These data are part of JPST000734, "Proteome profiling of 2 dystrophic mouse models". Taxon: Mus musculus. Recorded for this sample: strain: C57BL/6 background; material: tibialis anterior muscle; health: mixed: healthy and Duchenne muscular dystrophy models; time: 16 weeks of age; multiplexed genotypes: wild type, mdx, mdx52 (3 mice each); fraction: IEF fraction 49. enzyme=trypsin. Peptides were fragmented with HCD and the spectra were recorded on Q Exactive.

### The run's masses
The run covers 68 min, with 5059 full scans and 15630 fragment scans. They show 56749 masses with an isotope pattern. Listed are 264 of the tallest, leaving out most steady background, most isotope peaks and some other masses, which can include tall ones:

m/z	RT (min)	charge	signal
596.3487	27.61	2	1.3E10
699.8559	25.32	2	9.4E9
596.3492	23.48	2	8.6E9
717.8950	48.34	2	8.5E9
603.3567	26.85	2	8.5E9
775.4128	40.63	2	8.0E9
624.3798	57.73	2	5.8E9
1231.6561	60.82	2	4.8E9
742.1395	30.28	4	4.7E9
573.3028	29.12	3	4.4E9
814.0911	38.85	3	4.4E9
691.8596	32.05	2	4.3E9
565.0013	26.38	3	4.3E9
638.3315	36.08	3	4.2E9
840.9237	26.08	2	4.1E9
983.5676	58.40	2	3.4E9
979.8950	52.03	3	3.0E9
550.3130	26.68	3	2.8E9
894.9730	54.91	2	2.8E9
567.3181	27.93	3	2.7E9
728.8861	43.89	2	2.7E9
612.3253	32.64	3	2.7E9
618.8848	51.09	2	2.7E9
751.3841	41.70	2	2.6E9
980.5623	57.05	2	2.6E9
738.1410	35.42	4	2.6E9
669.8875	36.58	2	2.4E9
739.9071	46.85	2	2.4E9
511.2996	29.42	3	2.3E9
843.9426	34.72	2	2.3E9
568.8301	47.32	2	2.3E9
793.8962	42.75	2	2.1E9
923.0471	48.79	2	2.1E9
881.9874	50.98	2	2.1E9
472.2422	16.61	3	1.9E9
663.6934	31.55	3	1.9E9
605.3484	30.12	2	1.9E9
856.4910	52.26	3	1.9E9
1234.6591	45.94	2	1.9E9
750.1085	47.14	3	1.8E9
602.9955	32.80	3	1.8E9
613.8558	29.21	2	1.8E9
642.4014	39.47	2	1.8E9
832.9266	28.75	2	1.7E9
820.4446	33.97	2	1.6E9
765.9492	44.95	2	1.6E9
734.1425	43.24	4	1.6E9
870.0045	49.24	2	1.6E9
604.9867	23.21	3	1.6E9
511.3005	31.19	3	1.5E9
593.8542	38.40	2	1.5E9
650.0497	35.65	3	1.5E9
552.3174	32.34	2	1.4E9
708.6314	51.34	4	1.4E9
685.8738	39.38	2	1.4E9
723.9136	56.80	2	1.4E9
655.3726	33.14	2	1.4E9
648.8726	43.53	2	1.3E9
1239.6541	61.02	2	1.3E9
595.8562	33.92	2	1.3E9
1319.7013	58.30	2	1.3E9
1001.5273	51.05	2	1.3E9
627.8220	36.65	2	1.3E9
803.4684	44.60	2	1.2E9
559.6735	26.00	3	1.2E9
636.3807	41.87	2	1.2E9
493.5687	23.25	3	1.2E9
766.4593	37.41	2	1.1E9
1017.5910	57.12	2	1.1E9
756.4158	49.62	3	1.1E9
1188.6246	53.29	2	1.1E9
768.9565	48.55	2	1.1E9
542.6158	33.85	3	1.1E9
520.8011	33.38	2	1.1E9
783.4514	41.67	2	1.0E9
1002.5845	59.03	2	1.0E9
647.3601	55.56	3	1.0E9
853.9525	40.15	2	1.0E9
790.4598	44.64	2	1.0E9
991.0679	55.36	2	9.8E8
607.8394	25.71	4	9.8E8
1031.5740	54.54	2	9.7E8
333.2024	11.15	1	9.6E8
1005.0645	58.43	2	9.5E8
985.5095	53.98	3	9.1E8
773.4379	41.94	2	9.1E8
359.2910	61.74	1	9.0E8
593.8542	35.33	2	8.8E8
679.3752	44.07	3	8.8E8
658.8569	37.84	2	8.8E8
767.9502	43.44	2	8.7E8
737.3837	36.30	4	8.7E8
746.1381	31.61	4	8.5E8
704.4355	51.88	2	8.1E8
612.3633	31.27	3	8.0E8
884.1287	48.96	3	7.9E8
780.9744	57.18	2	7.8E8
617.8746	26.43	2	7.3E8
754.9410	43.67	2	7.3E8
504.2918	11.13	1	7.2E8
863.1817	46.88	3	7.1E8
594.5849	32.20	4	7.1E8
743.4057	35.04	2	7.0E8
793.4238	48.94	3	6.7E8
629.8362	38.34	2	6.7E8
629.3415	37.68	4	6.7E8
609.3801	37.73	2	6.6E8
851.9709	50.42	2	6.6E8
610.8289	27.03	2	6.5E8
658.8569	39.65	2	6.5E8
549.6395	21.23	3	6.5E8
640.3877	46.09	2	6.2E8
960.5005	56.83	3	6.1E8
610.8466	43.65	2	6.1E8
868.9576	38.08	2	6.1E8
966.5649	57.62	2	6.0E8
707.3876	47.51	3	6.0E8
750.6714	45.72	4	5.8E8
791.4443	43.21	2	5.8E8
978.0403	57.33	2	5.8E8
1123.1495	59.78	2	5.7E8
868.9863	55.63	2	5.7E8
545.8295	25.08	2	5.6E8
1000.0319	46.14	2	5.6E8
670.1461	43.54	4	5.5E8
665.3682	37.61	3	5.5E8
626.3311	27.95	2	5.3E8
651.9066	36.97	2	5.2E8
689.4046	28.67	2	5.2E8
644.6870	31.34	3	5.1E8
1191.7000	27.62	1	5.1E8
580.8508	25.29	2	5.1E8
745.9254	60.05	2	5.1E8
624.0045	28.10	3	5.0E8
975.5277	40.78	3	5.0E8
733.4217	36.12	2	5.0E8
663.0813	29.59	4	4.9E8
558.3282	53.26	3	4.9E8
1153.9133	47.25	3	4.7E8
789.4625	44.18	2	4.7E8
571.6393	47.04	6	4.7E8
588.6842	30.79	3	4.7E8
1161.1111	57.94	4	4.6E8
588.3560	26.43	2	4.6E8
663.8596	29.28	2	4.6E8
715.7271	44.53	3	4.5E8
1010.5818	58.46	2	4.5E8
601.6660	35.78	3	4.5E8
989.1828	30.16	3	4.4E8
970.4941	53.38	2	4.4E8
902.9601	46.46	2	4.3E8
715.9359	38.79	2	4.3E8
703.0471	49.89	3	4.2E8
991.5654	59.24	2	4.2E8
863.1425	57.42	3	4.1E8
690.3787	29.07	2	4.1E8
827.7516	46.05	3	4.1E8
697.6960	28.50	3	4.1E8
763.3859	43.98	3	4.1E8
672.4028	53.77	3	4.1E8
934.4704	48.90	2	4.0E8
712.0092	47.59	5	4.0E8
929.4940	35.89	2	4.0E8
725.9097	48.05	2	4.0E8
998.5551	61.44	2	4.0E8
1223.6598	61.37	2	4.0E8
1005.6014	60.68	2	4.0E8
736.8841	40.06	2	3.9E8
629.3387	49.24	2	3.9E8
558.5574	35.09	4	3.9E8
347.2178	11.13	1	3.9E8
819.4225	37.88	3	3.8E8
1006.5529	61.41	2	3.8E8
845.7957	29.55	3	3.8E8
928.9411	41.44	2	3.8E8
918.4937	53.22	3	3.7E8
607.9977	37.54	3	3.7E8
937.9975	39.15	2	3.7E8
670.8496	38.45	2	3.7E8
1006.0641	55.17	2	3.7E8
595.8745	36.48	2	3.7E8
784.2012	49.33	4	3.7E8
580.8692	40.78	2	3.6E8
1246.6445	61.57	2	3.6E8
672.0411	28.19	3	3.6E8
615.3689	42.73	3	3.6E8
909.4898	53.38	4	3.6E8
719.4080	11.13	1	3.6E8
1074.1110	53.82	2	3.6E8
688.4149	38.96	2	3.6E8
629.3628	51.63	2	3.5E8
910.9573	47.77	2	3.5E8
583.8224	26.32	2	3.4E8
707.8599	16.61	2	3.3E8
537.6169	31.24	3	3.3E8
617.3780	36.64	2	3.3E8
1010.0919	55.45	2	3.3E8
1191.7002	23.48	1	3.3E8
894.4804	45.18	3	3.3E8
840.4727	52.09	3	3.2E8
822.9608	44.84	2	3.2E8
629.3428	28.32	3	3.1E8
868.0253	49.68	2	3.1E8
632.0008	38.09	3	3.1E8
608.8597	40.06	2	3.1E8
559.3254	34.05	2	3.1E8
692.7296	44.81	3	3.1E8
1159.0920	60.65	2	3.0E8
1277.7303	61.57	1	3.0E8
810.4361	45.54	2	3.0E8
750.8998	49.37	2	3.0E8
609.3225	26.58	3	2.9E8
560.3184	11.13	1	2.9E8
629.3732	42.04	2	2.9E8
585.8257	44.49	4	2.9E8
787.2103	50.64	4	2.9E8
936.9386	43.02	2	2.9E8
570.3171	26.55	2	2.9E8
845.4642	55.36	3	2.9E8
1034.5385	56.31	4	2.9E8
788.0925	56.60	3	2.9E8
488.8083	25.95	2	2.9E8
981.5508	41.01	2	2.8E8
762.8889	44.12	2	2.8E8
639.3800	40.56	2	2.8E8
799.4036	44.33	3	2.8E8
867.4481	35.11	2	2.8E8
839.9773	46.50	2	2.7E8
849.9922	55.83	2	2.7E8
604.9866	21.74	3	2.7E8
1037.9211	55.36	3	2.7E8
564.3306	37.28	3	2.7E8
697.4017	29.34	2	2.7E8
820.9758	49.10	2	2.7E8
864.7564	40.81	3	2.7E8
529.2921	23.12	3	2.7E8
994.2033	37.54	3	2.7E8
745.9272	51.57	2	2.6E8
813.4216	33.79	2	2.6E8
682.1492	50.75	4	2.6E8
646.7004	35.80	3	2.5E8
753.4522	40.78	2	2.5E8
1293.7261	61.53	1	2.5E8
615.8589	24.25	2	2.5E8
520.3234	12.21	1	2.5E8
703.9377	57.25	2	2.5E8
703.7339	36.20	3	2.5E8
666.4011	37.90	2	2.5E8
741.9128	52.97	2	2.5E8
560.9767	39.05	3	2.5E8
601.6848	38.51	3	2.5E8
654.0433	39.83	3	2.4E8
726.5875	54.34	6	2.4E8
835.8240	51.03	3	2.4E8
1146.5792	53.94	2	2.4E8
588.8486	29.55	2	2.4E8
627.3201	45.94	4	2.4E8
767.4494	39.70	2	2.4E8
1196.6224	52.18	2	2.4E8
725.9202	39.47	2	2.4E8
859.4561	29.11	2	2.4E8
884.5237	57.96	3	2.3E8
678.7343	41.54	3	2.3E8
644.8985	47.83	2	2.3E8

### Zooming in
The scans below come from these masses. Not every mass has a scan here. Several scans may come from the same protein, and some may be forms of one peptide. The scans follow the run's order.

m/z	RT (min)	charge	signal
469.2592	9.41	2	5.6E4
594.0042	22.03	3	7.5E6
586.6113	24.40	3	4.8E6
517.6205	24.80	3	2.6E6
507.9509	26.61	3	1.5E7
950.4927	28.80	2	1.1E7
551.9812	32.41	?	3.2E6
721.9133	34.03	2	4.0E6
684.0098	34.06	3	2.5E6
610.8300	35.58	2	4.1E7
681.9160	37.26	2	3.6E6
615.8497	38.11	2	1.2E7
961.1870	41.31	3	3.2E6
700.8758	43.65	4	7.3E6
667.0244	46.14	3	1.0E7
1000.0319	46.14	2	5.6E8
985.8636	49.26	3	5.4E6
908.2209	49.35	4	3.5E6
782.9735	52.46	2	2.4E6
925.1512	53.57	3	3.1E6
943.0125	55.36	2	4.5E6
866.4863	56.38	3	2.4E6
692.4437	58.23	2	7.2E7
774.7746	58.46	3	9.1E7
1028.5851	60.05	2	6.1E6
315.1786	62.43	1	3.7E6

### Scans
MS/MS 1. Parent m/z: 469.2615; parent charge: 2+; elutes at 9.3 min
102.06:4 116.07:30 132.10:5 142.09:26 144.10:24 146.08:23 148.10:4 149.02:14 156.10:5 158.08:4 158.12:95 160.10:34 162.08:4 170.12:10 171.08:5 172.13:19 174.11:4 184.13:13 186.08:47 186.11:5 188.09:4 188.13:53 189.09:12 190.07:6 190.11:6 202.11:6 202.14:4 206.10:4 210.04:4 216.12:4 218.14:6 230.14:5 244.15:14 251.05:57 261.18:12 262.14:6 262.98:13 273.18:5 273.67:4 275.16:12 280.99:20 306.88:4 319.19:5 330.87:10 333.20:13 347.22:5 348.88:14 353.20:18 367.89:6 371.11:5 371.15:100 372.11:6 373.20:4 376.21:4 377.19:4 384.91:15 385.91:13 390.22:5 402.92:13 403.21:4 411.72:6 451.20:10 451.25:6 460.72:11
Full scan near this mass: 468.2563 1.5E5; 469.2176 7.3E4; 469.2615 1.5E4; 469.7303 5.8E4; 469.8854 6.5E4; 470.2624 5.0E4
Ranked matches: unassigned

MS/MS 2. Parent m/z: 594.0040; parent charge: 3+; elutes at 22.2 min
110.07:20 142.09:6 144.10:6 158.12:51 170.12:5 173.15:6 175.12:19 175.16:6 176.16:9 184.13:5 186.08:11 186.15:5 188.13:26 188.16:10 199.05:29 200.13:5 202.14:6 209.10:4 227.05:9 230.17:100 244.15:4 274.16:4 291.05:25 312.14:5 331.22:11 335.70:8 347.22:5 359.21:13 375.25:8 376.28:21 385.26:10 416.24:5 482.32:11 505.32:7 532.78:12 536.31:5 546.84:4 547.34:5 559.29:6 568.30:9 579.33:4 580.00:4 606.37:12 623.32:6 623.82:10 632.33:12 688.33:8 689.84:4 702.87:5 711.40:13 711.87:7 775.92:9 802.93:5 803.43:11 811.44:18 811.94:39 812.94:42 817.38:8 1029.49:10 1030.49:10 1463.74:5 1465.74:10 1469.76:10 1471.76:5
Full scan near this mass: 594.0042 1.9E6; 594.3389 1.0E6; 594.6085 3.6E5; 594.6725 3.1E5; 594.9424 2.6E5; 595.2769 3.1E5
Ranked matches:
#1 (+229.16)-EGE(+14.02)EEK(+229.16)TEK(+229.16) [0.85]
#2 something unlisted [0.15]
Source protein: Ryanodine receptor 1 (Ryr1, E9PZQ0)
Fragment assignments:
| m/z | ion |
|---|---|
| 376.28 | y1+ |
| 505.32 | y2+ |
| 606.37 | y3+ |
| 482.32 | y4++ |
| 546.84 | y5++ |
| 711.40 | y8++ |
| 359.21 | b1+ |
| 416.24 | b2+ |
| 559.29 | b3+ |
| 688.33 | b4+ |
| 817.38 | b5+ |
| 702.87 | b8++ |
| 244.15 | y2-H2O++ |
| 331.22 | a1+ |
| 230.17 | whole tag |
| 547.34 | y5++ 13C |

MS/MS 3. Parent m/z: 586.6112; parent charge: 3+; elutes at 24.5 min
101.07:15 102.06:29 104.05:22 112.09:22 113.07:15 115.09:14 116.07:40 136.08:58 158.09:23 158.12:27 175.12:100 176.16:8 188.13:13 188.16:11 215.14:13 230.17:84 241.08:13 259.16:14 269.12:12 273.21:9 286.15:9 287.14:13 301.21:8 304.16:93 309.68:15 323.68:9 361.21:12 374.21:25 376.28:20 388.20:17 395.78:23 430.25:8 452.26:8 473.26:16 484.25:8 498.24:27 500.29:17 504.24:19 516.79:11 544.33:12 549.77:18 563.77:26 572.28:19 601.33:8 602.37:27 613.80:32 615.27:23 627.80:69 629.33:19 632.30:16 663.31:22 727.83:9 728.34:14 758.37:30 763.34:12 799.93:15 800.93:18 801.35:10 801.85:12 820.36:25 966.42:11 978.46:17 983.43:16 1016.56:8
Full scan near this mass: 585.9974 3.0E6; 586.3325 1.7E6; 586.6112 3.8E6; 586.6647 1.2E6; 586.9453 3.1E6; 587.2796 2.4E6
Ranked matches:
#1 (+229.16)-MREEYGMQAEER [0.99]
Source protein: Synemin (Synm, Q70IV5)
Fragment assignments:
| m/z | ion |
|---|---|
| 175.12 | y1+ |
| 304.16 | y2+ |
| 504.24 | y4+ |
| 632.30 | y5+ |
| 763.34 | y6+ |
| 820.36 | y7+ |
| 983.43 | y8+ |
| 361.21 | b1+ |
| 259.16 | b2++ |
| 323.68 | b3++ |
| 388.20 | b4++ |
| 498.24 | b6++ |
| 563.77 | b7++ |
| 627.80 | b8++ |
| 663.31 | b9++ |
| 727.83 | b10++ |
| 158.09 | y1-NH3+ |
| 286.15 | y2-H2O+ |
| 287.14 | y2-NH3+ |
| 615.27 | y5-NH3+ |
| 500.29 | b2-NH3+ |
| 629.33 | b3-NH3+ |
| 758.37 | b4-NH3+ |
| 978.46 | b6-NH3+ |
| 101.07 | immonium Q |
| 102.06 | immonium E |
| 104.05 | immonium M |
| 112.09 | immonium R-NH3 |
| 136.08 | immonium Y |
| 230.17 | whole tag |
| 728.34 | b10++ 13C |

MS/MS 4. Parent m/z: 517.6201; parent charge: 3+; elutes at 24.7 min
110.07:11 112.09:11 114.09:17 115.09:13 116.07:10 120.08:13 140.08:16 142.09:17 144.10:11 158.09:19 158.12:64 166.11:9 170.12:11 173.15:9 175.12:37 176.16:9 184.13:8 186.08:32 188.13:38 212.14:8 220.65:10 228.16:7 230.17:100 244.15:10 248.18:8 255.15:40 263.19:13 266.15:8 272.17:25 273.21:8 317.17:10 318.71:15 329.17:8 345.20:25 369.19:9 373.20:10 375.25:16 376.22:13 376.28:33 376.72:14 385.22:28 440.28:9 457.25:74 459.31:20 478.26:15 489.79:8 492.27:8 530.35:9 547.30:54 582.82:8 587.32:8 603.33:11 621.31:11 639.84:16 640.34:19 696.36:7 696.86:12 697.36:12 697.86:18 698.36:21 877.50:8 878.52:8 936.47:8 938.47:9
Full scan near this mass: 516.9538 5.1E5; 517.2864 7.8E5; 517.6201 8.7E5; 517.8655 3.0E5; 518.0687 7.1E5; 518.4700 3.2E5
Ranked matches:
#1 (+229.16)-DFEK(+229.16)DANPR at M+1 [0.99]
Source protein: Peptidyl-prolyl cis-trans isomerase FKBP7 (Fkbp7, O54998)
Fragment assignments:
| m/z | ion |
|---|---|
| 175.12 | y1+ |
| 272.17 | y2+ |
| 457.25 | y4+ |
| 603.33 | y8++ |
| 345.20 | b1+ |
| 492.27 | b2+ |
| 621.31 | b3+ |
| 489.79 | b4++ |
| 547.30 | b5++ |
| 582.82 | b6++ |
| 639.84 | b7++ |
| 158.09 | y1-NH3+ |
| 255.15 | y2-NH3+ |
| 369.19 | y3-NH3+ |
| 112.09 | immonium R-NH3 |
| 120.08 | immonium F |
| 230.17 | whole tag |
| 640.34 | b7++ 13C |

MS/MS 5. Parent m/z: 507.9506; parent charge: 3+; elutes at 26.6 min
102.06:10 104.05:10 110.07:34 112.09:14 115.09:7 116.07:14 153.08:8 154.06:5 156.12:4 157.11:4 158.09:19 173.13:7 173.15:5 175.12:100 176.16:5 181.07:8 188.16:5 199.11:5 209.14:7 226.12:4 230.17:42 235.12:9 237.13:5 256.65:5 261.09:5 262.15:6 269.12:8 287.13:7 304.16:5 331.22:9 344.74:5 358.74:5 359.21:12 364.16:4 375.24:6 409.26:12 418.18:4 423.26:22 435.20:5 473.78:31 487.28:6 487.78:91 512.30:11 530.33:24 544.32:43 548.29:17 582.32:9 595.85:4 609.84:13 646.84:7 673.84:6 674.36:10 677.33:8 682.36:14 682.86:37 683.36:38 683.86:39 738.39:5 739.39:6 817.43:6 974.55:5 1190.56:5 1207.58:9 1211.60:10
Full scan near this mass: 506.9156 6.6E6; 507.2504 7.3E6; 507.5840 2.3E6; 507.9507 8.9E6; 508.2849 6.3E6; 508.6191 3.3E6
Ranked matches:
#1 (+229.16)-EK(+229.16)EELMER [0.99]
Source protein: Radixin (Rdx, P26043)
Fragment assignments:
| m/z | ion |
|---|---|
| 175.12 | y1+ |
| 304.16 | y2+ |
| 435.20 | y3+ |
| 548.29 | y4+ |
| 677.33 | y5+ |
| 582.32 | y7++ |
| 359.21 | b1+ |
| 358.74 | b2++ |
| 423.26 | b3++ |
| 974.55 | b4+ |
| 487.78 | b4++ |
| 544.32 | b5++ |
| 609.84 | b6++ |
| 157.11 | y1-H2O+ |
| 158.09 | y1-NH3+ |
| 287.13 | y2-NH3+ |
| 418.18 | y3-NH3+ |
| 331.22 | a1+ |
| 261.09 | int(ME) |
| 102.06 | immonium E |
| 104.05 | immonium M |
| 112.09 | immonium R-NH3 |
| 230.17 | whole tag |

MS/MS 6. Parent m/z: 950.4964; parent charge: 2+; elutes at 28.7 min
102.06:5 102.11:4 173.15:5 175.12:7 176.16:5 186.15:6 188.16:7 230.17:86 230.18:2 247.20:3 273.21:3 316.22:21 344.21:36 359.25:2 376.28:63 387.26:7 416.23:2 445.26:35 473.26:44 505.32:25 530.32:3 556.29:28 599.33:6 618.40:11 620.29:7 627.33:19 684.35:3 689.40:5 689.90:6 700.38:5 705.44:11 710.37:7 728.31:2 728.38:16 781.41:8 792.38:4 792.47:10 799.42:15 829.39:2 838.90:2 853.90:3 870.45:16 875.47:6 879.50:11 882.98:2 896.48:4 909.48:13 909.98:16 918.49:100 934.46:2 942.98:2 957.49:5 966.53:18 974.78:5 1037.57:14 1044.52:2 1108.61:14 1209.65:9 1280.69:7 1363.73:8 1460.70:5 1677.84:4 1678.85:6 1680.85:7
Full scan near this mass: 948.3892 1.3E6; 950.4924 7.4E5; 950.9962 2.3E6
Ranked matches:
#1 (+229.16)-NEM(+15.99)ATAASSSSLEK(+229.16) [0.99]
Source protein: Actin, alpha skeletal muscle (Acta1, P68134) (or a close relative)
Fragment assignments:
| m/z | ion |
|---|---|
| 376.28 | y1+ |
| 505.32 | y2+ |
| 618.40 | y3+ |
| 705.44 | y4+ |
| 792.47 | y5+ |
| 879.50 | y6+ |
| 966.53 | y7+ |
| 1037.57 | y8+ |
| 1108.61 | y9+ |
| 1209.65 | y10+ |
| 1280.69 | y11+ |
| 344.21 | b1+ |
| 473.26 | b2+ |
| 620.29 | b3+ |
| 792.38 | b5+ |
| 359.25 | y1-NH3+ |
| 1363.73 | y12-CH4SO+ |
| 556.29 | b3-CH4SO+ |
| 627.33 | b4-CH4SO+ |
| 728.38 | b5-CH4SO+ |
| 799.42 | b6-CH4SO+ |
| 870.45 | b7-CH4SO+ |
| 957.49 | b8-CH4SO+ |
| 1044.52 | b9-CH4SO+ |
| 1460.70 | b13-CH4SO+ |
| 316.22 | a1+ |
| 445.26 | a2+ |
| 918.49 | precursor-CH4SO++ |
| 102.06 | immonium E |
| 230.17 | whole tag |

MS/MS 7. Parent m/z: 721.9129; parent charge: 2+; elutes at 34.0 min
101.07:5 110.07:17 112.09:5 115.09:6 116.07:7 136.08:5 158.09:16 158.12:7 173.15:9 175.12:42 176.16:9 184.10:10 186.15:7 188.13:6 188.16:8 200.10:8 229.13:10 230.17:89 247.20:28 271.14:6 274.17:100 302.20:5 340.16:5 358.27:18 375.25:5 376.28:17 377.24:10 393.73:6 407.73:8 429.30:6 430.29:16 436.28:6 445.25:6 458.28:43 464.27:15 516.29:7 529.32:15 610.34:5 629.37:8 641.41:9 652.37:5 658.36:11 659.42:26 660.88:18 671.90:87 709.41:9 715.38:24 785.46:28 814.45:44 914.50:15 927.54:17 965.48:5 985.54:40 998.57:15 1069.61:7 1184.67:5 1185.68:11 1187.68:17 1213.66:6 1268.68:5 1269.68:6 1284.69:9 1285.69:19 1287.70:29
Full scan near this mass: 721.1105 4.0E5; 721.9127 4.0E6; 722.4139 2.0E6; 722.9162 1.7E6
Ranked matches:
#1 (+229.16)-K(+100.02)AEGVLAAQAR [0.90]
Source protein: Laminin subunit beta-2 (Lamb2, Q61292)
Fragment assignments:
| m/z | ion |
|---|---|
| 175.12 | y1+ |
| 445.25 | y4+ |
| 516.29 | y5+ |
| 629.37 | y6+ |
| 785.46 | y8+ |
| 914.50 | y9+ |
| 985.54 | y10+ |
| 458.28 | b1+ |
| 529.32 | b2+ |
| 658.36 | b3+ |
| 715.38 | b4+ |
| 814.45 | b5+ |
| 407.73 | b5++ |
| 927.54 | b6+ |
| 464.27 | b6++ |
| 998.57 | b7+ |
| 1069.61 | b8+ |
| 158.09 | y1-NH3+ |
| 229.13 | y2-NH3+ |
| 430.29 | a1+ |
| 271.14 | int(AAQ) |
| 101.07 | immonium Q |
| 112.09 | immonium R-NH3 |
| 230.17 | whole tag |

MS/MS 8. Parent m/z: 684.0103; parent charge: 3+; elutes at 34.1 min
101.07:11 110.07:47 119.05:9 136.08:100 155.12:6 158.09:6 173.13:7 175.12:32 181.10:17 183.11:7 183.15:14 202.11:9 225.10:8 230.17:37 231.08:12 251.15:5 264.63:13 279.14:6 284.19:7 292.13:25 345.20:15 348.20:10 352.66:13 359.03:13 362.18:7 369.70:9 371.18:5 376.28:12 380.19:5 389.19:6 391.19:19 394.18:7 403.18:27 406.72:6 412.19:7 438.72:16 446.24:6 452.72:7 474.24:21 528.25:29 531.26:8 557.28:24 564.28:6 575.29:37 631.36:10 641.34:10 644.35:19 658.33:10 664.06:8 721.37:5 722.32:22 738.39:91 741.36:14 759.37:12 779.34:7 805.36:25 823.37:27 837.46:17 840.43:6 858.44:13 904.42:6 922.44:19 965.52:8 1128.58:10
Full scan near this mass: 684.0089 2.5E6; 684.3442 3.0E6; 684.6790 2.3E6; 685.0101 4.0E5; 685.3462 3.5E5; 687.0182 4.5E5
Ranked matches:
#1 (+229.16)-DETM(+15.99)TVYQVPIHSER [0.99]
Source protein: Zinc phosphodiesterase ELAC protein 2 (Elac2, Q80Y81)
Fragment assignments:
| m/z | ion |
|---|---|
| 175.12 | y1+ |
| 391.19 | y3+ |
| 528.25 | y4+ |
| 264.63 | y4++ |
| 641.34 | y5+ |
| 738.39 | y6+ |
| 369.70 | y6++ |
| 837.46 | y7+ |
| 965.52 | y8+ |
| 1128.58 | y9+ |
| 345.20 | b1+ |
| 474.24 | b2+ |
| 575.29 | b3+ |
| 722.32 | b4+ |
| 823.37 | b5+ |
| 922.44 | b6+ |
| 158.09 | y1-NH3+ |
| 721.37 | y6-NH3+ |
| 557.28 | b3-H2O+ |
| 658.33 | b4-CH4SO+ |
| 759.37 | b5-CH4SO+ |
| 805.36 | b5-H2O+ |
| 858.44 | b6-CH4SO+ |
| 904.42 | b6-H2O+ |
| 446.24 | a2+ |
| 225.10 | int(HS) |
| 251.15 | int(IH) |
| 292.13 | int(YQ) |
| 348.20 | int(PIH) |
| 564.28 | int(PIHSE) |
| 101.07 | immonium Q |
| 110.07 | immonium H |
| 136.08 | immonium Y |
| 230.17 | whole tag |

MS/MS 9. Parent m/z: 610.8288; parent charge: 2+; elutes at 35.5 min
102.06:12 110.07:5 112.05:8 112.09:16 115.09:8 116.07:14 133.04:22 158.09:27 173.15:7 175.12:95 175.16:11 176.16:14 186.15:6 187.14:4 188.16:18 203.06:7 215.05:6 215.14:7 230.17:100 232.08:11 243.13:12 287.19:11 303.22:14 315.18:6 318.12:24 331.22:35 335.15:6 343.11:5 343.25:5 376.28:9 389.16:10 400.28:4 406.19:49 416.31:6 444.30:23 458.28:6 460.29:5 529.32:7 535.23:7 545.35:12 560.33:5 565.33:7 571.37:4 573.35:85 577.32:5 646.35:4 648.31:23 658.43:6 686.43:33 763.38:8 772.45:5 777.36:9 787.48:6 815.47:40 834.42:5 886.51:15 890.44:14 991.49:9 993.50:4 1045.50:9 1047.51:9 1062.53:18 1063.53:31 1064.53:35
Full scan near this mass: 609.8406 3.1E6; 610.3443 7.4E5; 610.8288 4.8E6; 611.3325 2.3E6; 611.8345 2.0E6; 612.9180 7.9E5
Ranked matches:
#1 (+229.16)-TLEIEAC(+57.02)R [0.99]
Source protein: Neurofilament light polypeptide (Nefl, P08551)
Fragment assignments:
| m/z | ion |
|---|---|
| 175.12 | y1+ |
| 335.15 | y2+ |
| 406.19 | y3+ |
| 535.23 | y4+ |
| 648.31 | y5+ |
| 777.36 | y6+ |
| 890.44 | y7+ |
| 331.22 | b1+ |
| 444.30 | b2+ |
| 573.35 | b3+ |
| 686.43 | b4+ |
| 815.47 | b5+ |
| 886.51 | b6+ |
| 158.09 | y1-NH3+ |
| 318.12 | y2-NH3+ |
| 389.16 | y3-NH3+ |
| 303.22 | a1+ |
| 416.31 | a2+ |
| 545.35 | a3+ |
| 658.43 | a4+ |
| 787.48 | a5+ |
| 215.14 | int(LE-CO) |
| 232.08 | int(AC(+57.02)) |
| 243.13 | int(LE) |
| 102.06 | immonium E |
| 112.09 | immonium R-NH3 |
| 133.04 | immonium C(cam) |
| 230.17 | whole tag |

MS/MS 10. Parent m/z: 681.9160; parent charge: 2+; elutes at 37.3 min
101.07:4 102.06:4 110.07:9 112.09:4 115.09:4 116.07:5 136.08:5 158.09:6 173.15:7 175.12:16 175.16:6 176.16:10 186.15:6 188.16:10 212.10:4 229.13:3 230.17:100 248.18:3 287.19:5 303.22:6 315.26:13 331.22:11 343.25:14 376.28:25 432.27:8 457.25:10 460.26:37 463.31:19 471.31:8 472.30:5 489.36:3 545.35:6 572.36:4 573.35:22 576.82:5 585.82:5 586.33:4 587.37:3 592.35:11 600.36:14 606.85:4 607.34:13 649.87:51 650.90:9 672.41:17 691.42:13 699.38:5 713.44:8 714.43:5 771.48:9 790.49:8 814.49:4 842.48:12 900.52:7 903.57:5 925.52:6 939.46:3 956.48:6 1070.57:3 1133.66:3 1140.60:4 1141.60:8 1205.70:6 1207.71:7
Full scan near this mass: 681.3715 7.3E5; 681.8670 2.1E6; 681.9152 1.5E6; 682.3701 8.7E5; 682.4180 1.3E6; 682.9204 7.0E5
Ranked matches:
#1 (+229.16)-TEIVVESK(+229.16) [0.99]
Source protein: Synemin (Synm, Q70IV5)
Fragment assignments:
| m/z | ion |
|---|---|
| 376.28 | y1+ |
| 463.31 | y2+ |
| 592.35 | y3+ |
| 691.42 | y4+ |
| 790.49 | y5+ |
| 903.57 | y6+ |
| 331.22 | b1+ |
| 460.26 | b2+ |
| 573.35 | b3+ |
| 672.41 | b4+ |
| 771.48 | b5+ |
| 900.52 | b6+ |
| 303.22 | a1+ |
| 432.27 | a2+ |
| 545.35 | a3+ |
| 102.06 | immonium E |
| 230.17 | whole tag |

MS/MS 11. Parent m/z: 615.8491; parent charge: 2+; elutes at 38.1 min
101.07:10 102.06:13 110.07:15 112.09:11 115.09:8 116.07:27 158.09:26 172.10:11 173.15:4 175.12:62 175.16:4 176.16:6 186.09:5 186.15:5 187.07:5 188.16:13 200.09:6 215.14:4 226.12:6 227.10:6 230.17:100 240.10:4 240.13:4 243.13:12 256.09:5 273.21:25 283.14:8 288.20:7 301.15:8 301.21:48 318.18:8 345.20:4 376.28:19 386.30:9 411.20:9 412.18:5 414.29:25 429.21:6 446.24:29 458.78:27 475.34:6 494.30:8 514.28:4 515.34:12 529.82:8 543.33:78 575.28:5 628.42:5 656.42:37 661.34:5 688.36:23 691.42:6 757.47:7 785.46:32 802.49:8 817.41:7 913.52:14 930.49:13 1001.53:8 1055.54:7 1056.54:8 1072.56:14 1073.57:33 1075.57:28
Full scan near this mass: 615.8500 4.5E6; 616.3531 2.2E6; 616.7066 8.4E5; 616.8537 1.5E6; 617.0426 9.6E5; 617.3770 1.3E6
Ranked matches:
#1 (+229.16)-ALELEQE(+14.02)R [0.90]
Source protein: Radixin (Rdx, P26043) (or a close relative)
Fragment assignments:
| m/z | ion |
|---|---|
| 175.12 | y1+ |
| 318.18 | y2+ |
| 446.24 | y3+ |
| 575.28 | y4+ |
| 688.36 | y5+ |
| 817.41 | y6+ |
| 930.49 | y7+ |
| 301.21 | b1+ |
| 414.29 | b2+ |
| 543.33 | b3+ |
| 656.42 | b4+ |
| 785.46 | b5+ |
| 913.52 | b6+ |
| 158.09 | y1-NH3+ |
| 301.15 | y2-NH3+ |
| 429.21 | y3-NH3+ |
| 273.21 | a1+ |
| 386.30 | a2+ |
| 515.34 | a3+ |
| 628.42 | a4+ |
| 757.47 | a5+ |
| 215.14 | int(LE-CO) |
| 243.13 | int(LE) |
| 101.07 | immonium Q |
| 102.06 | immonium E |
| 112.09 | immonium R-NH3 |
| 230.17 | whole tag |

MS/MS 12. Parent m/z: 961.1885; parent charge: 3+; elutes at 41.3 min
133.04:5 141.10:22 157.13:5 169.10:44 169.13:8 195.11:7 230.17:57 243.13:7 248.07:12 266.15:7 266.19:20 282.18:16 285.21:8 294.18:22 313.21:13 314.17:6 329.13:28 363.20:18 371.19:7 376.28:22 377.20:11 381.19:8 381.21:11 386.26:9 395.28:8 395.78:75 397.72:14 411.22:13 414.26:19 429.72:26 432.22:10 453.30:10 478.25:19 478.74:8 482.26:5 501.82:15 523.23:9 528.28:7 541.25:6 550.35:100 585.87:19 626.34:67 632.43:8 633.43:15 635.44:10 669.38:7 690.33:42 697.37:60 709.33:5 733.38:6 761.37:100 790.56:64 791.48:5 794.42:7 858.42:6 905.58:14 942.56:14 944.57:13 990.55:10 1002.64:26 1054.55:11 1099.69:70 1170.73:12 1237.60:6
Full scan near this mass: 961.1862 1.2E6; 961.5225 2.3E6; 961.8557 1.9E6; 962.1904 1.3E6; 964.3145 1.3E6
Ranked matches:
#1 (+229.16)-M(+15.99)TPDAPPVSC(+57.02)PALEAPPDGK(+229.16)K(+229.16) [0.99]
Source protein: Fibulin-7 (Fbln7, Q501P1)
Fragment assignments:
| m/z | ion |
|---|---|
| 376.28 | y1+ |
| 790.56 | y3+ |
| 395.78 | y3++ |
| 905.58 | y4+ |
| 453.30 | y4++ |
| 1002.64 | y5+ |
| 501.82 | y5++ |
| 1099.69 | y6+ |
| 550.35 | y6++ |
| 1170.73 | y7+ |
| 585.87 | y7++ |
| 377.20 | b1+ |
| 690.33 | b4+ |
| 761.37 | b5+ |
| 858.42 | b6+ |
| 1054.55 | b8+ |
| 414.26 | b2-CH4SO+ |
| 626.34 | b4-CH4SO+ |
| 697.37 | b5-CH4SO+ |
| 794.42 | b6-CH4SO+ |
| 990.55 | b8-CH4SO+ |
| 1237.60 | b10-CH4SO+ |
| 733.38 | a5+ |
| 141.10 | int(AP-CO) |
| 169.10 | int(AP) |
| 195.11 | int(PP) |
| 243.13 | int(LE) |
| 248.07 | int(SC(+57.02)) |
| 266.15 | int(APP) |
| 282.18 | int(PAL) |
| 294.18 | int(PPV) |
| 314.17 | int(ALE) |
| 329.13 | int(C(+57.02)PA) |
| 381.21 | int(PPVS) |
| 411.22 | int(PALE) |
| 482.26 | int(PALEA) |
| 541.25 | int(PPVSC(+57.02)) |
| 133.04 | immonium C(cam) |
| 230.17 | whole tag |

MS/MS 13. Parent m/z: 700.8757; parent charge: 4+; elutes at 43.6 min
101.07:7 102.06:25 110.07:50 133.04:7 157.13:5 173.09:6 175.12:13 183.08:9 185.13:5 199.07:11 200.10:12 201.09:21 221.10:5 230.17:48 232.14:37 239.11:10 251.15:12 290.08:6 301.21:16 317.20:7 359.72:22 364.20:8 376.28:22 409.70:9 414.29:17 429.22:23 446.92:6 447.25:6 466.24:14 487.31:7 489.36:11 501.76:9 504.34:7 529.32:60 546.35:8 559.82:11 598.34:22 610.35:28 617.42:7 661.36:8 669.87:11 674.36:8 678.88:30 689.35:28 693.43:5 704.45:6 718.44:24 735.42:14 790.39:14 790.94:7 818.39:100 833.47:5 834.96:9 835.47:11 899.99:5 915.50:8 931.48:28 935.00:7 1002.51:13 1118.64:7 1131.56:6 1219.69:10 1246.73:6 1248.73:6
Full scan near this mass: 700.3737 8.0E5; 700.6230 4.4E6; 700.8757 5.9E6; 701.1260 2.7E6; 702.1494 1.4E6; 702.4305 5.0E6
Ranked matches:
#1 (+229.16)-ALDC(+57.02)ELAEAQLHTTAIDK(+229.16)EGR at M+1 [0.99]
Source protein: E3 ubiquitin-protein ligase UBR1 (Ubr1, O70481)
Fragment assignments:
| m/z | ion |
|---|---|
| 175.12 | y1+ |
| 232.14 | y2+ |
| 718.44 | y4+ |
| 359.72 | y4++ |
| 833.47 | y5+ |
| 1118.64 | y8+ |
| 559.82 | y8++ |
| 1219.69 | y9+ |
| 610.35 | y9++ |
| 678.88 | y10++ |
| 735.42 | y11++ |
| 834.96 | y13++ |
| 935.00 | y15++ |
| 301.21 | b1+ |
| 414.29 | b2+ |
| 529.32 | b3+ |
| 689.35 | b4+ |
| 818.39 | b5+ |
| 931.48 | b6+ |
| 1002.51 | b7+ |
| 1131.56 | b8+ |
| 669.87 | y10-H2O++ |
| 790.94 | y12-NH3++ |
| 661.36 | a4+ |
| 790.39 | a5+ |
| 157.13 | int(LA-CO) |
| 173.09 | int(TA) |
| 183.08 | int(AE-H2O) |
| 185.13 | int(LA) |
| 200.10 | int(AQ) |
| 201.09 | int(AE) |
| 221.10 | int(HT-H2O) |
| 239.11 | int(HT) |
| 251.15 | int(LH) |
| 290.08 | int(C(+57.02)E) |
| 487.31 | int(K(+229.16)E) |
| 101.07 | immonium Q |
| 102.06 | immonium E |
| 110.07 | immonium H |
| 133.04 | immonium C(cam) |
| 230.17 | whole tag |
| 835.47 | y13++ 13C |

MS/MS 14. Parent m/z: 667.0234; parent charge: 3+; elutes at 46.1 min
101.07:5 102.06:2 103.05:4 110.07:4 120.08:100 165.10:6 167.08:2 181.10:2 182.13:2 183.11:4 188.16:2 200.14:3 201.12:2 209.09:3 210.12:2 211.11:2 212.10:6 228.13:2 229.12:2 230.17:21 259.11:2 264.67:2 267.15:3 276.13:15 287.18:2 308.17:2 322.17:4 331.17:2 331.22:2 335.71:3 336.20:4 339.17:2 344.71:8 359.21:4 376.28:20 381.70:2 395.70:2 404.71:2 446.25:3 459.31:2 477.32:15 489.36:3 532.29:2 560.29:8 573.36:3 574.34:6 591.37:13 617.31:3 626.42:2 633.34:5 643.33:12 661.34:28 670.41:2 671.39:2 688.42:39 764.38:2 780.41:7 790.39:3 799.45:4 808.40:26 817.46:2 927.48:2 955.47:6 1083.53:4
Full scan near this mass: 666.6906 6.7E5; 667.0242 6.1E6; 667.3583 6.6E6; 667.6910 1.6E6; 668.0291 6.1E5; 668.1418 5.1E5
Ranked matches:
#1 (+229.16)-ESNTFFQVEPNTK(+229.16) [0.99]
Source protein: Ryanodine receptor 1 (Ryr1, E9PZQ0)
Fragment assignments:
| m/z | ion |
|---|---|
| 376.28 | y1+ |
| 477.32 | y2+ |
| 591.37 | y3+ |
| 688.42 | y4+ |
| 344.71 | y4++ |
| 817.46 | y5+ |
| 359.21 | b1+ |
| 446.25 | b2+ |
| 560.29 | b3+ |
| 661.34 | b4+ |
| 808.40 | b5+ |
| 955.47 | b6+ |
| 1083.53 | b7+ |
| 459.31 | y2-H2O+ |
| 573.36 | y3-H2O+ |
| 574.34 | y3-NH3+ |
| 287.18 | y3-H2O++ |
| 670.41 | y4-H2O+ |
| 671.39 | y4-NH3+ |
| 335.71 | y4-H2O++ |
| 336.20 | y4-NH3++ |
| 799.45 | y5-H2O+ |
| 643.33 | b4-H2O+ |
| 790.39 | b5-H2O+ |
| 331.22 | a1+ |
| 532.29 | a3+ |
| 633.34 | a4+ |
| 780.41 | a5+ |
| 927.48 | a6+ |
| 200.14 | int(QV-CO) |
| 201.12 | int(VE-CO) |
| 211.11 | int(VE-H2O) |
| 212.10 | int(PN) |
| 228.13 | int(QV) |
| 229.12 | int(VE) |
| 276.13 | int(FQ) |
| 101.07 | immonium Q |
| 102.06 | immonium E |
| 120.08 | immonium F |
| 230.17 | whole tag |

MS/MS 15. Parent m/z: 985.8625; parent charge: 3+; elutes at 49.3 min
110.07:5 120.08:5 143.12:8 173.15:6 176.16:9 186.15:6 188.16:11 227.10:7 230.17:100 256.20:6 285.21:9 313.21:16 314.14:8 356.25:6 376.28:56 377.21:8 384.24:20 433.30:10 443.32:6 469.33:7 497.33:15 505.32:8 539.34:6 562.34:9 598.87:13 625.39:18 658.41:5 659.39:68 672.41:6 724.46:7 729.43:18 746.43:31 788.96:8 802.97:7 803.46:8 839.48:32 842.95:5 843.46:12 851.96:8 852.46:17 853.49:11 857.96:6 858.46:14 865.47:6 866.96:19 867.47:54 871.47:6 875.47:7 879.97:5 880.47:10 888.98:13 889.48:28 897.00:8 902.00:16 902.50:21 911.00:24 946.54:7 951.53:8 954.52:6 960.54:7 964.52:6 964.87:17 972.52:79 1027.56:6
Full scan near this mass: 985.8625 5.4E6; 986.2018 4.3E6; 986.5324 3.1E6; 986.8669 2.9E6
Ranked matches:
#1 (+229.16)-M(+15.99)AIQVDK(+229.16)FNFESVPESPGEK(+229.16) [0.90]
Source protein: Trafficking protein particle complex subunit 9 (Trappc9, Q3U0M1)
Fragment assignments:
| m/z | ion |
|---|---|
| 376.28 | y1+ |
| 505.32 | y2+ |
| 562.34 | y3+ |
| 659.39 | y4+ |
| 746.43 | y5+ |
| 875.47 | y6+ |
| 972.52 | y7+ |
| 377.21 | b1+ |
| 384.24 | b2-CH4SO+ |
| 497.33 | b3-CH4SO+ |
| 625.39 | b4-CH4SO+ |
| 724.46 | b5-CH4SO+ |
| 839.48 | b6-CH4SO+ |
| 314.14 | int(PES) |
| 120.08 | immonium F |
| 230.17 | whole tag |

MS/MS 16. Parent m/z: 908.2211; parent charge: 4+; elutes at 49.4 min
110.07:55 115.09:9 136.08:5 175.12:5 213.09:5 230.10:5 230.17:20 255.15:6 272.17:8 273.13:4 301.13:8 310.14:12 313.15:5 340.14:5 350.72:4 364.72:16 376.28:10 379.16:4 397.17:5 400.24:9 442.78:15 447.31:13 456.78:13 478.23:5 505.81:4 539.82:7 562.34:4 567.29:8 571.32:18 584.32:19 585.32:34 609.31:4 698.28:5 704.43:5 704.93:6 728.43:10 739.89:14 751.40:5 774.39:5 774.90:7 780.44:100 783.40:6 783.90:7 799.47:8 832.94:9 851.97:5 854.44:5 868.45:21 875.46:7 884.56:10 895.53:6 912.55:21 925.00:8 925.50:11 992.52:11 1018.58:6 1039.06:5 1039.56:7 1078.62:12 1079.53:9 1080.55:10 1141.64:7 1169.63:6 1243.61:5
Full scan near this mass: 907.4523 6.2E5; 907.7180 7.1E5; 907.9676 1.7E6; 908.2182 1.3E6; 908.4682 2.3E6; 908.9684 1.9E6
Ranked matches:
#1 (+229.16)-NRVEALPC(+57.02)PPDSVALLDTAHYSPDPVPTNPR at M+2 [0.99]
Source protein: Transforming, acidic coiled-coil containing protein 2 (Tacc2, E9Q8T1)
Fragment assignments:
| m/z | ion |
|---|---|
| 175.12 | y1+ |
| 272.17 | y2+ |
| 584.32 | y5+ |
| 780.44 | y7+ |
| 992.52 | y9+ |
| 728.43 | b4+ |
| 364.72 | b4++ |
| 799.47 | b5+ |
| 400.24 | b5++ |
| 912.55 | b6+ |
| 456.78 | b6++ |
| 1169.63 | b8+ |
| 585.32 | b8++ |
| 739.89 | b11++ |
| 783.40 | b12++ |
| 832.94 | b13++ |
| 868.45 | b14++ |
| 925.00 | b15++ |
| 1039.06 | b17++ |
| 255.15 | y2-NH3+ |
| 567.29 | y5-NH3+ |
| 895.53 | b6-NH3+ |
| 774.39 | b12-H2O++ |
| 774.90 | b12-NH3++ |
| 884.56 | a6+ |
| 1141.64 | a8+ |
| 213.09 | int(PD) |
| 273.13 | int(HY-CO) |
| 301.13 | int(HY) |
| 310.14 | int(PPD) |
| 313.15 | int(PTN) |
| 397.17 | int(PPDS) |
| 110.07 | immonium H |
| 136.08 | immonium Y |
| 230.17 | whole tag |
| 783.90 | b12++ 13C |
| 925.50 | b15++ 13C |
| 1039.56 | b17++ 13C |

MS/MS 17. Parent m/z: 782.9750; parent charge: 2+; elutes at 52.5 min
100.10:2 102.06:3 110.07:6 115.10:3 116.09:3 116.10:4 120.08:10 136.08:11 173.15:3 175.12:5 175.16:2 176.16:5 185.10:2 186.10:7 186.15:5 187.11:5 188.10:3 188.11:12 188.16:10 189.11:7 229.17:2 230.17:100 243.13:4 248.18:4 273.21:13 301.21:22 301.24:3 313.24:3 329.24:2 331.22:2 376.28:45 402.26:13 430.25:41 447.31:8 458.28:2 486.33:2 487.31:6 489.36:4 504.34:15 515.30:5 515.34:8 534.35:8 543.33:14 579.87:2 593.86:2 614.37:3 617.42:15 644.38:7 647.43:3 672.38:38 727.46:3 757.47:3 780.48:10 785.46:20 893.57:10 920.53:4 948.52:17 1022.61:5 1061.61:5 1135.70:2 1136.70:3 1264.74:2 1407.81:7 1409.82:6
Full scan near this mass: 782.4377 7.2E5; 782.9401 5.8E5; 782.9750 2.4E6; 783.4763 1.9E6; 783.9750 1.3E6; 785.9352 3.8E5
Ranked matches:
#1 (+229.16)-AEIELYLQK(+229.16) [0.99]
Source protein: Peptidyl-prolyl cis-trans isomerase FKBP7 (Fkbp7, O54998)
Fragment assignments:
| m/z | ion |
|---|---|
| 376.28 | y1+ |
| 504.34 | y2+ |
| 617.42 | y3+ |
| 780.48 | y4+ |
| 893.57 | y5+ |
| 1022.61 | y6+ |
| 1135.70 | y7+ |
| 1264.74 | y8+ |
| 301.21 | b1+ |
| 430.25 | b2+ |
| 543.33 | b3+ |
| 672.38 | b4+ |
| 785.46 | b5+ |
| 948.52 | b6+ |
| 1061.61 | b7+ |
| 486.33 | y2-H2O+ |
| 487.31 | y2-NH3+ |
| 273.21 | a1+ |
| 402.26 | a2+ |
| 515.34 | a3+ |
| 644.38 | a4+ |
| 757.47 | a5+ |
| 920.53 | a6+ |
| 243.13 | int(EI) |
| 102.06 | immonium E |
| 136.08 | immonium Y |
| 230.17 | whole tag |
| 1136.70 | y7+ 13C |

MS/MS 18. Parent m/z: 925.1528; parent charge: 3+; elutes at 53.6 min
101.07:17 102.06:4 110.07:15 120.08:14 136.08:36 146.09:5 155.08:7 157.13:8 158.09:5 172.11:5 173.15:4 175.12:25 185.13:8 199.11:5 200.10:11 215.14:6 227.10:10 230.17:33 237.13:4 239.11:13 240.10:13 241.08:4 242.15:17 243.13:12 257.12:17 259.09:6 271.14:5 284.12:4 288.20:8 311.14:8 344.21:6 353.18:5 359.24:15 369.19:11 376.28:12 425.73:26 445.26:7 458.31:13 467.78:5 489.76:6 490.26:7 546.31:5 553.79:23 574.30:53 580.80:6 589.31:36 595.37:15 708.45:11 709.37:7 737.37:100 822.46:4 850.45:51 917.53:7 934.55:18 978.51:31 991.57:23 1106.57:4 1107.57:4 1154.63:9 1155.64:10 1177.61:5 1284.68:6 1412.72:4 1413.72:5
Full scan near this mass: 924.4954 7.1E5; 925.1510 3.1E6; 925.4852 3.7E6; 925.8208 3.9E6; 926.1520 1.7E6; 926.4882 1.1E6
Ranked matches:
#1 (+229.16)-NTEYLQQAALEEYGPELHVALR [0.99]
Source protein: Sorting nexin-14 (Snx14, Q8BHY8)
Fragment assignments:
| m/z | ion |
|---|---|
| 175.12 | y1+ |
| 288.20 | y2+ |
| 359.24 | y3+ |
| 458.31 | y4+ |
| 595.37 | y5+ |
| 708.45 | y6+ |
| 934.55 | y8+ |
| 467.78 | y8++ |
| 991.57 | y9+ |
| 1154.63 | y10+ |
| 1412.72 | y12+ |
| 344.21 | b1+ |
| 445.26 | b2+ |
| 574.30 | b3+ |
| 737.37 | b4+ |
| 850.45 | b5+ |
| 978.51 | b6+ |
| 1106.57 | b7+ |
| 1177.61 | b8+ |
| 158.09 | y1-NH3+ |
| 546.31 | a3+ |
| 709.37 | a4+ |
| 822.46 | a5+ |
| 155.08 | int(GP) |
| 157.13 | int(AL-CO) |
| 172.11 | int(QA-CO) |
| 185.13 | int(AL) |
| 199.11 | int(PE-CO) |
| 200.10 | int(QA) |
| 215.14 | int(LE-CO) |
| 227.10 | int(PE) |
| 237.13 | int(HV) |
| 241.08 | int(EE-H2O) |
| 242.15 | int(LQ) |
| 243.13 | int(LE) |
| 257.12 | int(QQ) |
| 259.09 | int(EE) |
| 271.14 | int(QAA) |
| 284.12 | int(GPE) |
| 101.07 | immonium Q |
| 102.06 | immonium E |
| 110.07 | immonium H |
| 136.08 | immonium Y |
| 230.17 | whole tag |
| 1107.57 | b7+ 13C |
| 1155.64 | y10+ 13C |
| 1413.72 | y12+ 13C |

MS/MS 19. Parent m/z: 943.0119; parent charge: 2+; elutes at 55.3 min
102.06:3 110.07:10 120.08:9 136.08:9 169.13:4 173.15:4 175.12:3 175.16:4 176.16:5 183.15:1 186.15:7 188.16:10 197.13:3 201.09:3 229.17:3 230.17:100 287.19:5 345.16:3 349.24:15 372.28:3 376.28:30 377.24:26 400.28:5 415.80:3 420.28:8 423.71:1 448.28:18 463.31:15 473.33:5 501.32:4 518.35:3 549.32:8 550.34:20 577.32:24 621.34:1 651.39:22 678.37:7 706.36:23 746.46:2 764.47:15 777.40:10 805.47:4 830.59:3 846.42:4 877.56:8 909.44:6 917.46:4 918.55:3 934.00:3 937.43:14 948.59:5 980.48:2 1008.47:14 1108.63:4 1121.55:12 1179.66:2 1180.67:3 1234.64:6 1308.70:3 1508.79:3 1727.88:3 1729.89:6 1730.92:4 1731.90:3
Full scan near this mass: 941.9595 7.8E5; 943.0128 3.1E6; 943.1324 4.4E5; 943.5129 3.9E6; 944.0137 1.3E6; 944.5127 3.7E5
Ranked matches:
#1 (+229.16)-FAEEAC(+57.02)ALLTSSK(+229.16) [0.99]
Source protein: von Willebrand factor (Vwf, Q8CIZ8)
Fragment assignments:
| m/z | ion |
|---|---|
| 376.28 | y1+ |
| 463.31 | y2+ |
| 550.34 | y3+ |
| 651.39 | y4+ |
| 764.47 | y5+ |
| 877.56 | y6+ |
| 948.59 | y7+ |
| 1108.63 | y8+ |
| 1179.66 | y9+ |
| 1308.70 | y10+ |
| 1508.79 | y12+ |
| 377.24 | b1+ |
| 448.28 | b2+ |
| 577.32 | b3+ |
| 706.36 | b4+ |
| 777.40 | b5+ |
| 937.43 | b6+ |
| 1008.47 | b7+ |
| 1121.55 | b8+ |
| 1234.64 | b9+ |
| 746.46 | y5-H2O+ |
| 349.24 | a1+ |
| 420.28 | a2+ |
| 549.32 | a3+ |
| 678.37 | a4+ |
| 909.44 | a6+ |
| 934.00 | precursor-H2O++ |
| 201.09 | int(AE) |
| 345.16 | int(C(+57.02)AL) |
| 102.06 | immonium E |
| 120.08 | immonium F |
| 230.17 | whole tag |
| 1180.67 | y9+ 13C |

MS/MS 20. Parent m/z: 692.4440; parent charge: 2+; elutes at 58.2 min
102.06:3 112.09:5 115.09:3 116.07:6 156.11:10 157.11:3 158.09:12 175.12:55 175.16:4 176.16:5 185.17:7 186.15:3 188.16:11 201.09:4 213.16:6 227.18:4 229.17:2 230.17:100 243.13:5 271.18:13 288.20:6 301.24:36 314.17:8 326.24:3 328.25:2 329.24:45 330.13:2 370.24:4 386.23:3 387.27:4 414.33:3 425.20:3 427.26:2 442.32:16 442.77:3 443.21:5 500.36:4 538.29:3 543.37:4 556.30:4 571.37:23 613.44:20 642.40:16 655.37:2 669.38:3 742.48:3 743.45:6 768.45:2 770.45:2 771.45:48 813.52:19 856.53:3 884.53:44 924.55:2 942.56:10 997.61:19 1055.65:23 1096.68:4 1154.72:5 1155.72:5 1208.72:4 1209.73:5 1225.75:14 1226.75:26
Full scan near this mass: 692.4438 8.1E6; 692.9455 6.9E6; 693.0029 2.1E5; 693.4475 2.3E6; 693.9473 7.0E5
Ranked matches:
#1 (+229.16)-VLEAELLVLR [0.99]
Source protein: Neurofilament light polypeptide (Nefl, P08551)
Fragment assignments:
| m/z | ion |
|---|---|
| 175.12 | y1+ |
| 288.20 | y2+ |
| 387.27 | y3+ |
| 500.36 | y4+ |
| 613.44 | y5+ |
| 742.48 | y6+ |
| 813.52 | y7+ |
| 942.56 | y8+ |
| 1055.65 | y9+ |
| 329.24 | b1+ |
| 442.32 | b2+ |
| 571.37 | b3+ |
| 642.40 | b4+ |
| 771.45 | b5+ |
| 884.53 | b6+ |
| 997.61 | b7+ |
| 1096.68 | b8+ |
| 157.11 | y1-H2O+ |
| 158.09 | y1-NH3+ |
| 271.18 | y2-NH3+ |
| 370.24 | y3-NH3+ |
| 924.55 | y8-H2O+ |
| 301.24 | a1+ |
| 414.33 | a2+ |
| 543.37 | a3+ |
| 743.45 | a5+ |
| 856.53 | a6+ |
| 185.17 | int(LV-CO) |
| 201.09 | int(EA) |
| 213.16 | int(LV) |
| 227.18 | int(LL) |
| 243.13 | int(LE) |
| 314.17 | int(LEA) |
| 326.24 | int(LLV) |
| 330.13 | int(EAE) |
| 427.26 | int(AELL) |
| 443.21 | int(LEAE) |
| 102.06 | immonium E |
| 112.09 | immonium R-NH3 |
| 230.17 | whole tag |

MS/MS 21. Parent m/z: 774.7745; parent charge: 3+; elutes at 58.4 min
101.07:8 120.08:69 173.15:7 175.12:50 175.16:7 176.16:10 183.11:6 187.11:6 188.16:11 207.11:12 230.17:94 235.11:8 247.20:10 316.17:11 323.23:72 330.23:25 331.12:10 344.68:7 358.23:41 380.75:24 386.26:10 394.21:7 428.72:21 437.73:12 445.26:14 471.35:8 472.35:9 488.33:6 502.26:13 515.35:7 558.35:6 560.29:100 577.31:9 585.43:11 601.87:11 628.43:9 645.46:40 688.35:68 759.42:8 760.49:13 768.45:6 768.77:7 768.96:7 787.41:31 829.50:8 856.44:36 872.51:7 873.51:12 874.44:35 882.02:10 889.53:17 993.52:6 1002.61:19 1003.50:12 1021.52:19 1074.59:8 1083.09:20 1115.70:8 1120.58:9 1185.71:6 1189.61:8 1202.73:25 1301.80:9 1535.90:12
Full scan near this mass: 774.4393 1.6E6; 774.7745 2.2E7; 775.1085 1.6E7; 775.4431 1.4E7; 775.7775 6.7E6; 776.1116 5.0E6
Ranked matches:
#1 (+229.16)-QSDQVSFVSLIEDLK(+229.16)R [0.99]
Source protein: Kinectin (Ktn1, Q61595)
Fragment assignments:
| m/z | ion |
|---|---|
| 175.12 | y1+ |
| 645.46 | y3+ |
| 323.23 | y3++ |
| 760.49 | y4+ |
| 380.75 | y4++ |
| 889.53 | y5+ |
| 1002.61 | y6+ |
| 1115.70 | y7+ |
| 558.35 | y7++ |
| 1202.73 | y8+ |
| 601.87 | y8++ |
| 1301.80 | y9+ |
| 1535.90 | y11+ |
| 768.45 | y11++ |
| 882.02 | y13++ |
| 358.23 | b1+ |
| 445.26 | b2+ |
| 560.29 | b3+ |
| 688.35 | b4+ |
| 787.41 | b5+ |
| 874.44 | b6+ |
| 1021.52 | b7+ |
| 1120.58 | b8+ |
| 515.35 | y2-NH3+ |
| 628.43 | y3-NH3+ |
| 872.51 | y5-NH3+ |
| 1185.71 | y8-NH3+ |
| 873.51 | y13-NH3++ |
| 856.44 | b6-H2O+ |
| 1003.50 | b7-H2O+ |
| 1189.61 | b9-H2O+ |
| 330.23 | a1+ |
| 759.42 | a5+ |
| 993.52 | a7+ |
| 768.77 | precursor-H2O+++ |
| 187.11 | int(VS) |
| 207.11 | int(SF-CO) |
| 235.11 | int(SF) |
| 331.12 | int(SDQ) |
| 471.35 | int(LK(+229.16)) |
| 101.07 | immonium Q |
| 120.08 | immonium F |
| 230.17 | whole tag |
| 768.96 | y11++ 13C |

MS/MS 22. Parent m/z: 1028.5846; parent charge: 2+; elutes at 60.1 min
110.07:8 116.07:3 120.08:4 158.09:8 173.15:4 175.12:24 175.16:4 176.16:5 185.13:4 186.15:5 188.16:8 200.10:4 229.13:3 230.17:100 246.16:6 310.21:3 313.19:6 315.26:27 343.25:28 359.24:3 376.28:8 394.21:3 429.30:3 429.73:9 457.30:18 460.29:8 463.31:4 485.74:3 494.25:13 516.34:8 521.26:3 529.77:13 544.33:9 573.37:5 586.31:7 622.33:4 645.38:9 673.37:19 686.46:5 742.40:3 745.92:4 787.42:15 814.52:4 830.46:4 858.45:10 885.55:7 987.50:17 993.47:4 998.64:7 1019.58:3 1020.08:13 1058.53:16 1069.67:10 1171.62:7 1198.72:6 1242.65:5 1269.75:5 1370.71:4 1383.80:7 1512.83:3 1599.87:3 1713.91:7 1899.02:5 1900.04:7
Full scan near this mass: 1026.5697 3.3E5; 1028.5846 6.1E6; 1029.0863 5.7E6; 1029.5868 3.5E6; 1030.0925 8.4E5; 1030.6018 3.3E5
Ranked matches:
#1 (+229.16)-INSENAEALAQLLTLAR [0.99]
Source protein: E3 ubiquitin-protein ligase UBR1 (Ubr1, O70481)
Fragment assignments:
| m/z | ion |
|---|---|
| 175.12 | y1+ |
| 246.16 | y2+ |
| 359.24 | y3+ |
| 460.29 | y4+ |
| 573.37 | y5+ |
| 686.46 | y6+ |
| 814.52 | y7+ |
| 885.55 | y8+ |
| 998.64 | y9+ |
| 1069.67 | y10+ |
| 1198.72 | y11+ |
| 1269.75 | y12+ |
| 1383.80 | y13+ |
| 1512.83 | y14+ |
| 1599.87 | y15+ |
| 1713.91 | y16+ |
| 343.25 | b1+ |
| 457.30 | b2+ |
| 544.33 | b3+ |
| 673.37 | b4+ |
| 787.42 | b5+ |
| 858.45 | b6+ |
| 987.50 | b7+ |
| 1058.53 | b8+ |
| 1171.62 | b9+ |
| 1242.65 | b10+ |
| 1370.71 | b11+ |
| 158.09 | y1-NH3+ |
| 229.13 | y2-NH3+ |
| 315.26 | a1+ |
| 429.30 | a2+ |
| 516.34 | a3+ |
| 645.38 | a4+ |
| 830.46 | a6+ |
| 1019.58 | precursor-H2O++ |
| 1020.08 | precursor-NH3++ |
| 185.13 | int(AL) |
| 200.10 | int(AQ) |
| 313.19 | int(LAQ) |
| 230.17 | whole tag |

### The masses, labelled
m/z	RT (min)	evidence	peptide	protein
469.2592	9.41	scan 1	no label	-
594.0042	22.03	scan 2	(+229.16)-EGE(+14.02)EEK(+229.16)TEK(+229.16)	Ryr1
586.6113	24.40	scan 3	(+229.16)-MREEYGMQAEER	Synm
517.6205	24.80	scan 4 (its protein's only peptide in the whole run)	(+229.16)-DFEK(+229.16)DANPR at M+1	Fkbp7 (rests on one peptide)
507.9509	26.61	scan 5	(+229.16)-EK(+229.16)EELMER	Rdx
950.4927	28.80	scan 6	(+229.16)-NEM(+15.99)ATAASSSSLEK(+229.16)	Acta1 (or a close relative)
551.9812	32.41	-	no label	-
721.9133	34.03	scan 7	(+229.16)-K(+100.02)AEGVLAAQAR	Lamb2
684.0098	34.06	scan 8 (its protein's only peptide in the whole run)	(+229.16)-DETM(+15.99)TVYQVPIHSER	Elac2 (rests on one peptide)
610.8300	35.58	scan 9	(+229.16)-TLEIEAC(+57.02)R	Nefl
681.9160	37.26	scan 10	(+229.16)-TEIVVESK(+229.16)	Synm
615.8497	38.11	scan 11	(+229.16)-ALELEQE(+14.02)R	Rdx (or a close relative)
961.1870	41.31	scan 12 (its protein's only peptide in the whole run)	(+229.16)-M(+15.99)TPDAPPVSC(+57.02)PALEAPPDGK(+229.16)K(+229.16)	Fbln7 (rests on one peptide)
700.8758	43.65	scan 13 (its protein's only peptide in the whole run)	(+229.16)-ALDC(+57.02)ELAEAQLHTTAIDK(+229.16)EGR at M+1	Ubr1 (rests on one peptide)
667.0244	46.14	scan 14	(+229.16)-ESNTFFQVEPNTK(+229.16)	Ryr1
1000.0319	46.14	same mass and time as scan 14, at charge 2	(+229.16)-ESNTFFQVEPNTK(+229.16)	Ryr1
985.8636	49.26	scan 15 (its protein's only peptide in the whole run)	(+229.16)-M(+15.99)AIQVDK(+229.16)FNFESVPESPGEK(+229.16)	Trappc9 (rests on one peptide)
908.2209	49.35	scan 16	(+229.16)-NRVEALPC(+57.02)PPDSVALLDTAHYSPDPVPTNPR at M+2	Tacc2
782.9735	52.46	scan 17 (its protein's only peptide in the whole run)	(+229.16)-AEIELYLQK(+229.16)	Fkbp7 (rests on one peptide)
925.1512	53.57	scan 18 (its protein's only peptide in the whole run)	(+229.16)-NTEYLQQAALEEYGPELHVALR	Snx14 (rests on one peptide)
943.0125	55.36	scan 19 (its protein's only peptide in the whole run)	(+229.16)-FAEEAC(+57.02)ALLTSSK(+229.16)	Vwf (rests on one peptide)
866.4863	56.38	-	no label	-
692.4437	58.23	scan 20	(+229.16)-VLEAELLVLR	Nefl
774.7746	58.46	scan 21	(+229.16)-QSDQVSFVSLIEDLK(+229.16)R	Ktn1
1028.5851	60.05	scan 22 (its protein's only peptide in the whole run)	(+229.16)-INSENAEALAQLLTLAR	Ubr1 (rests on one peptide)
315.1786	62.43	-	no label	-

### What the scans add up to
- Scans 2 and 14: 2 peptides of Ryanodine receptor 1 (Ryr1, E9PZQ0). These scans cover residues 1536-1548 and 2829-2837 of its 5035 residues.
- Scans 3 and 10: 2 peptides of Synemin (Synm, Q70IV5). These scans cover residues 258-269 and 686-693 of its 1561 residues.
- Scans 4 and 17: 2 peptides of Peptidyl-prolyl cis-trans isomerase FKBP7 (Fkbp7, O54998). These scans cover residues 164-181 of its 218 residues.
- Scans 5 and 11: 2 peptides of Radixin (Rdx, P26043). These scans cover residues 343-350 and 372-379 of its 583 residues. 1 of the peptides could also come from a close relative.
- Scans 9 and 20: 2 peptides of Neurofilament light polypeptide (Nefl, P08551). These scans cover residues 117-126 and 317-324 of its 543 residues.
- Scans 13 and 22: 2 peptides of E3 ubiquitin-protein ligase UBR1 (Ubr1, O70481). These scans cover residues 248-268 and 1221-1237 of its 1757 residues.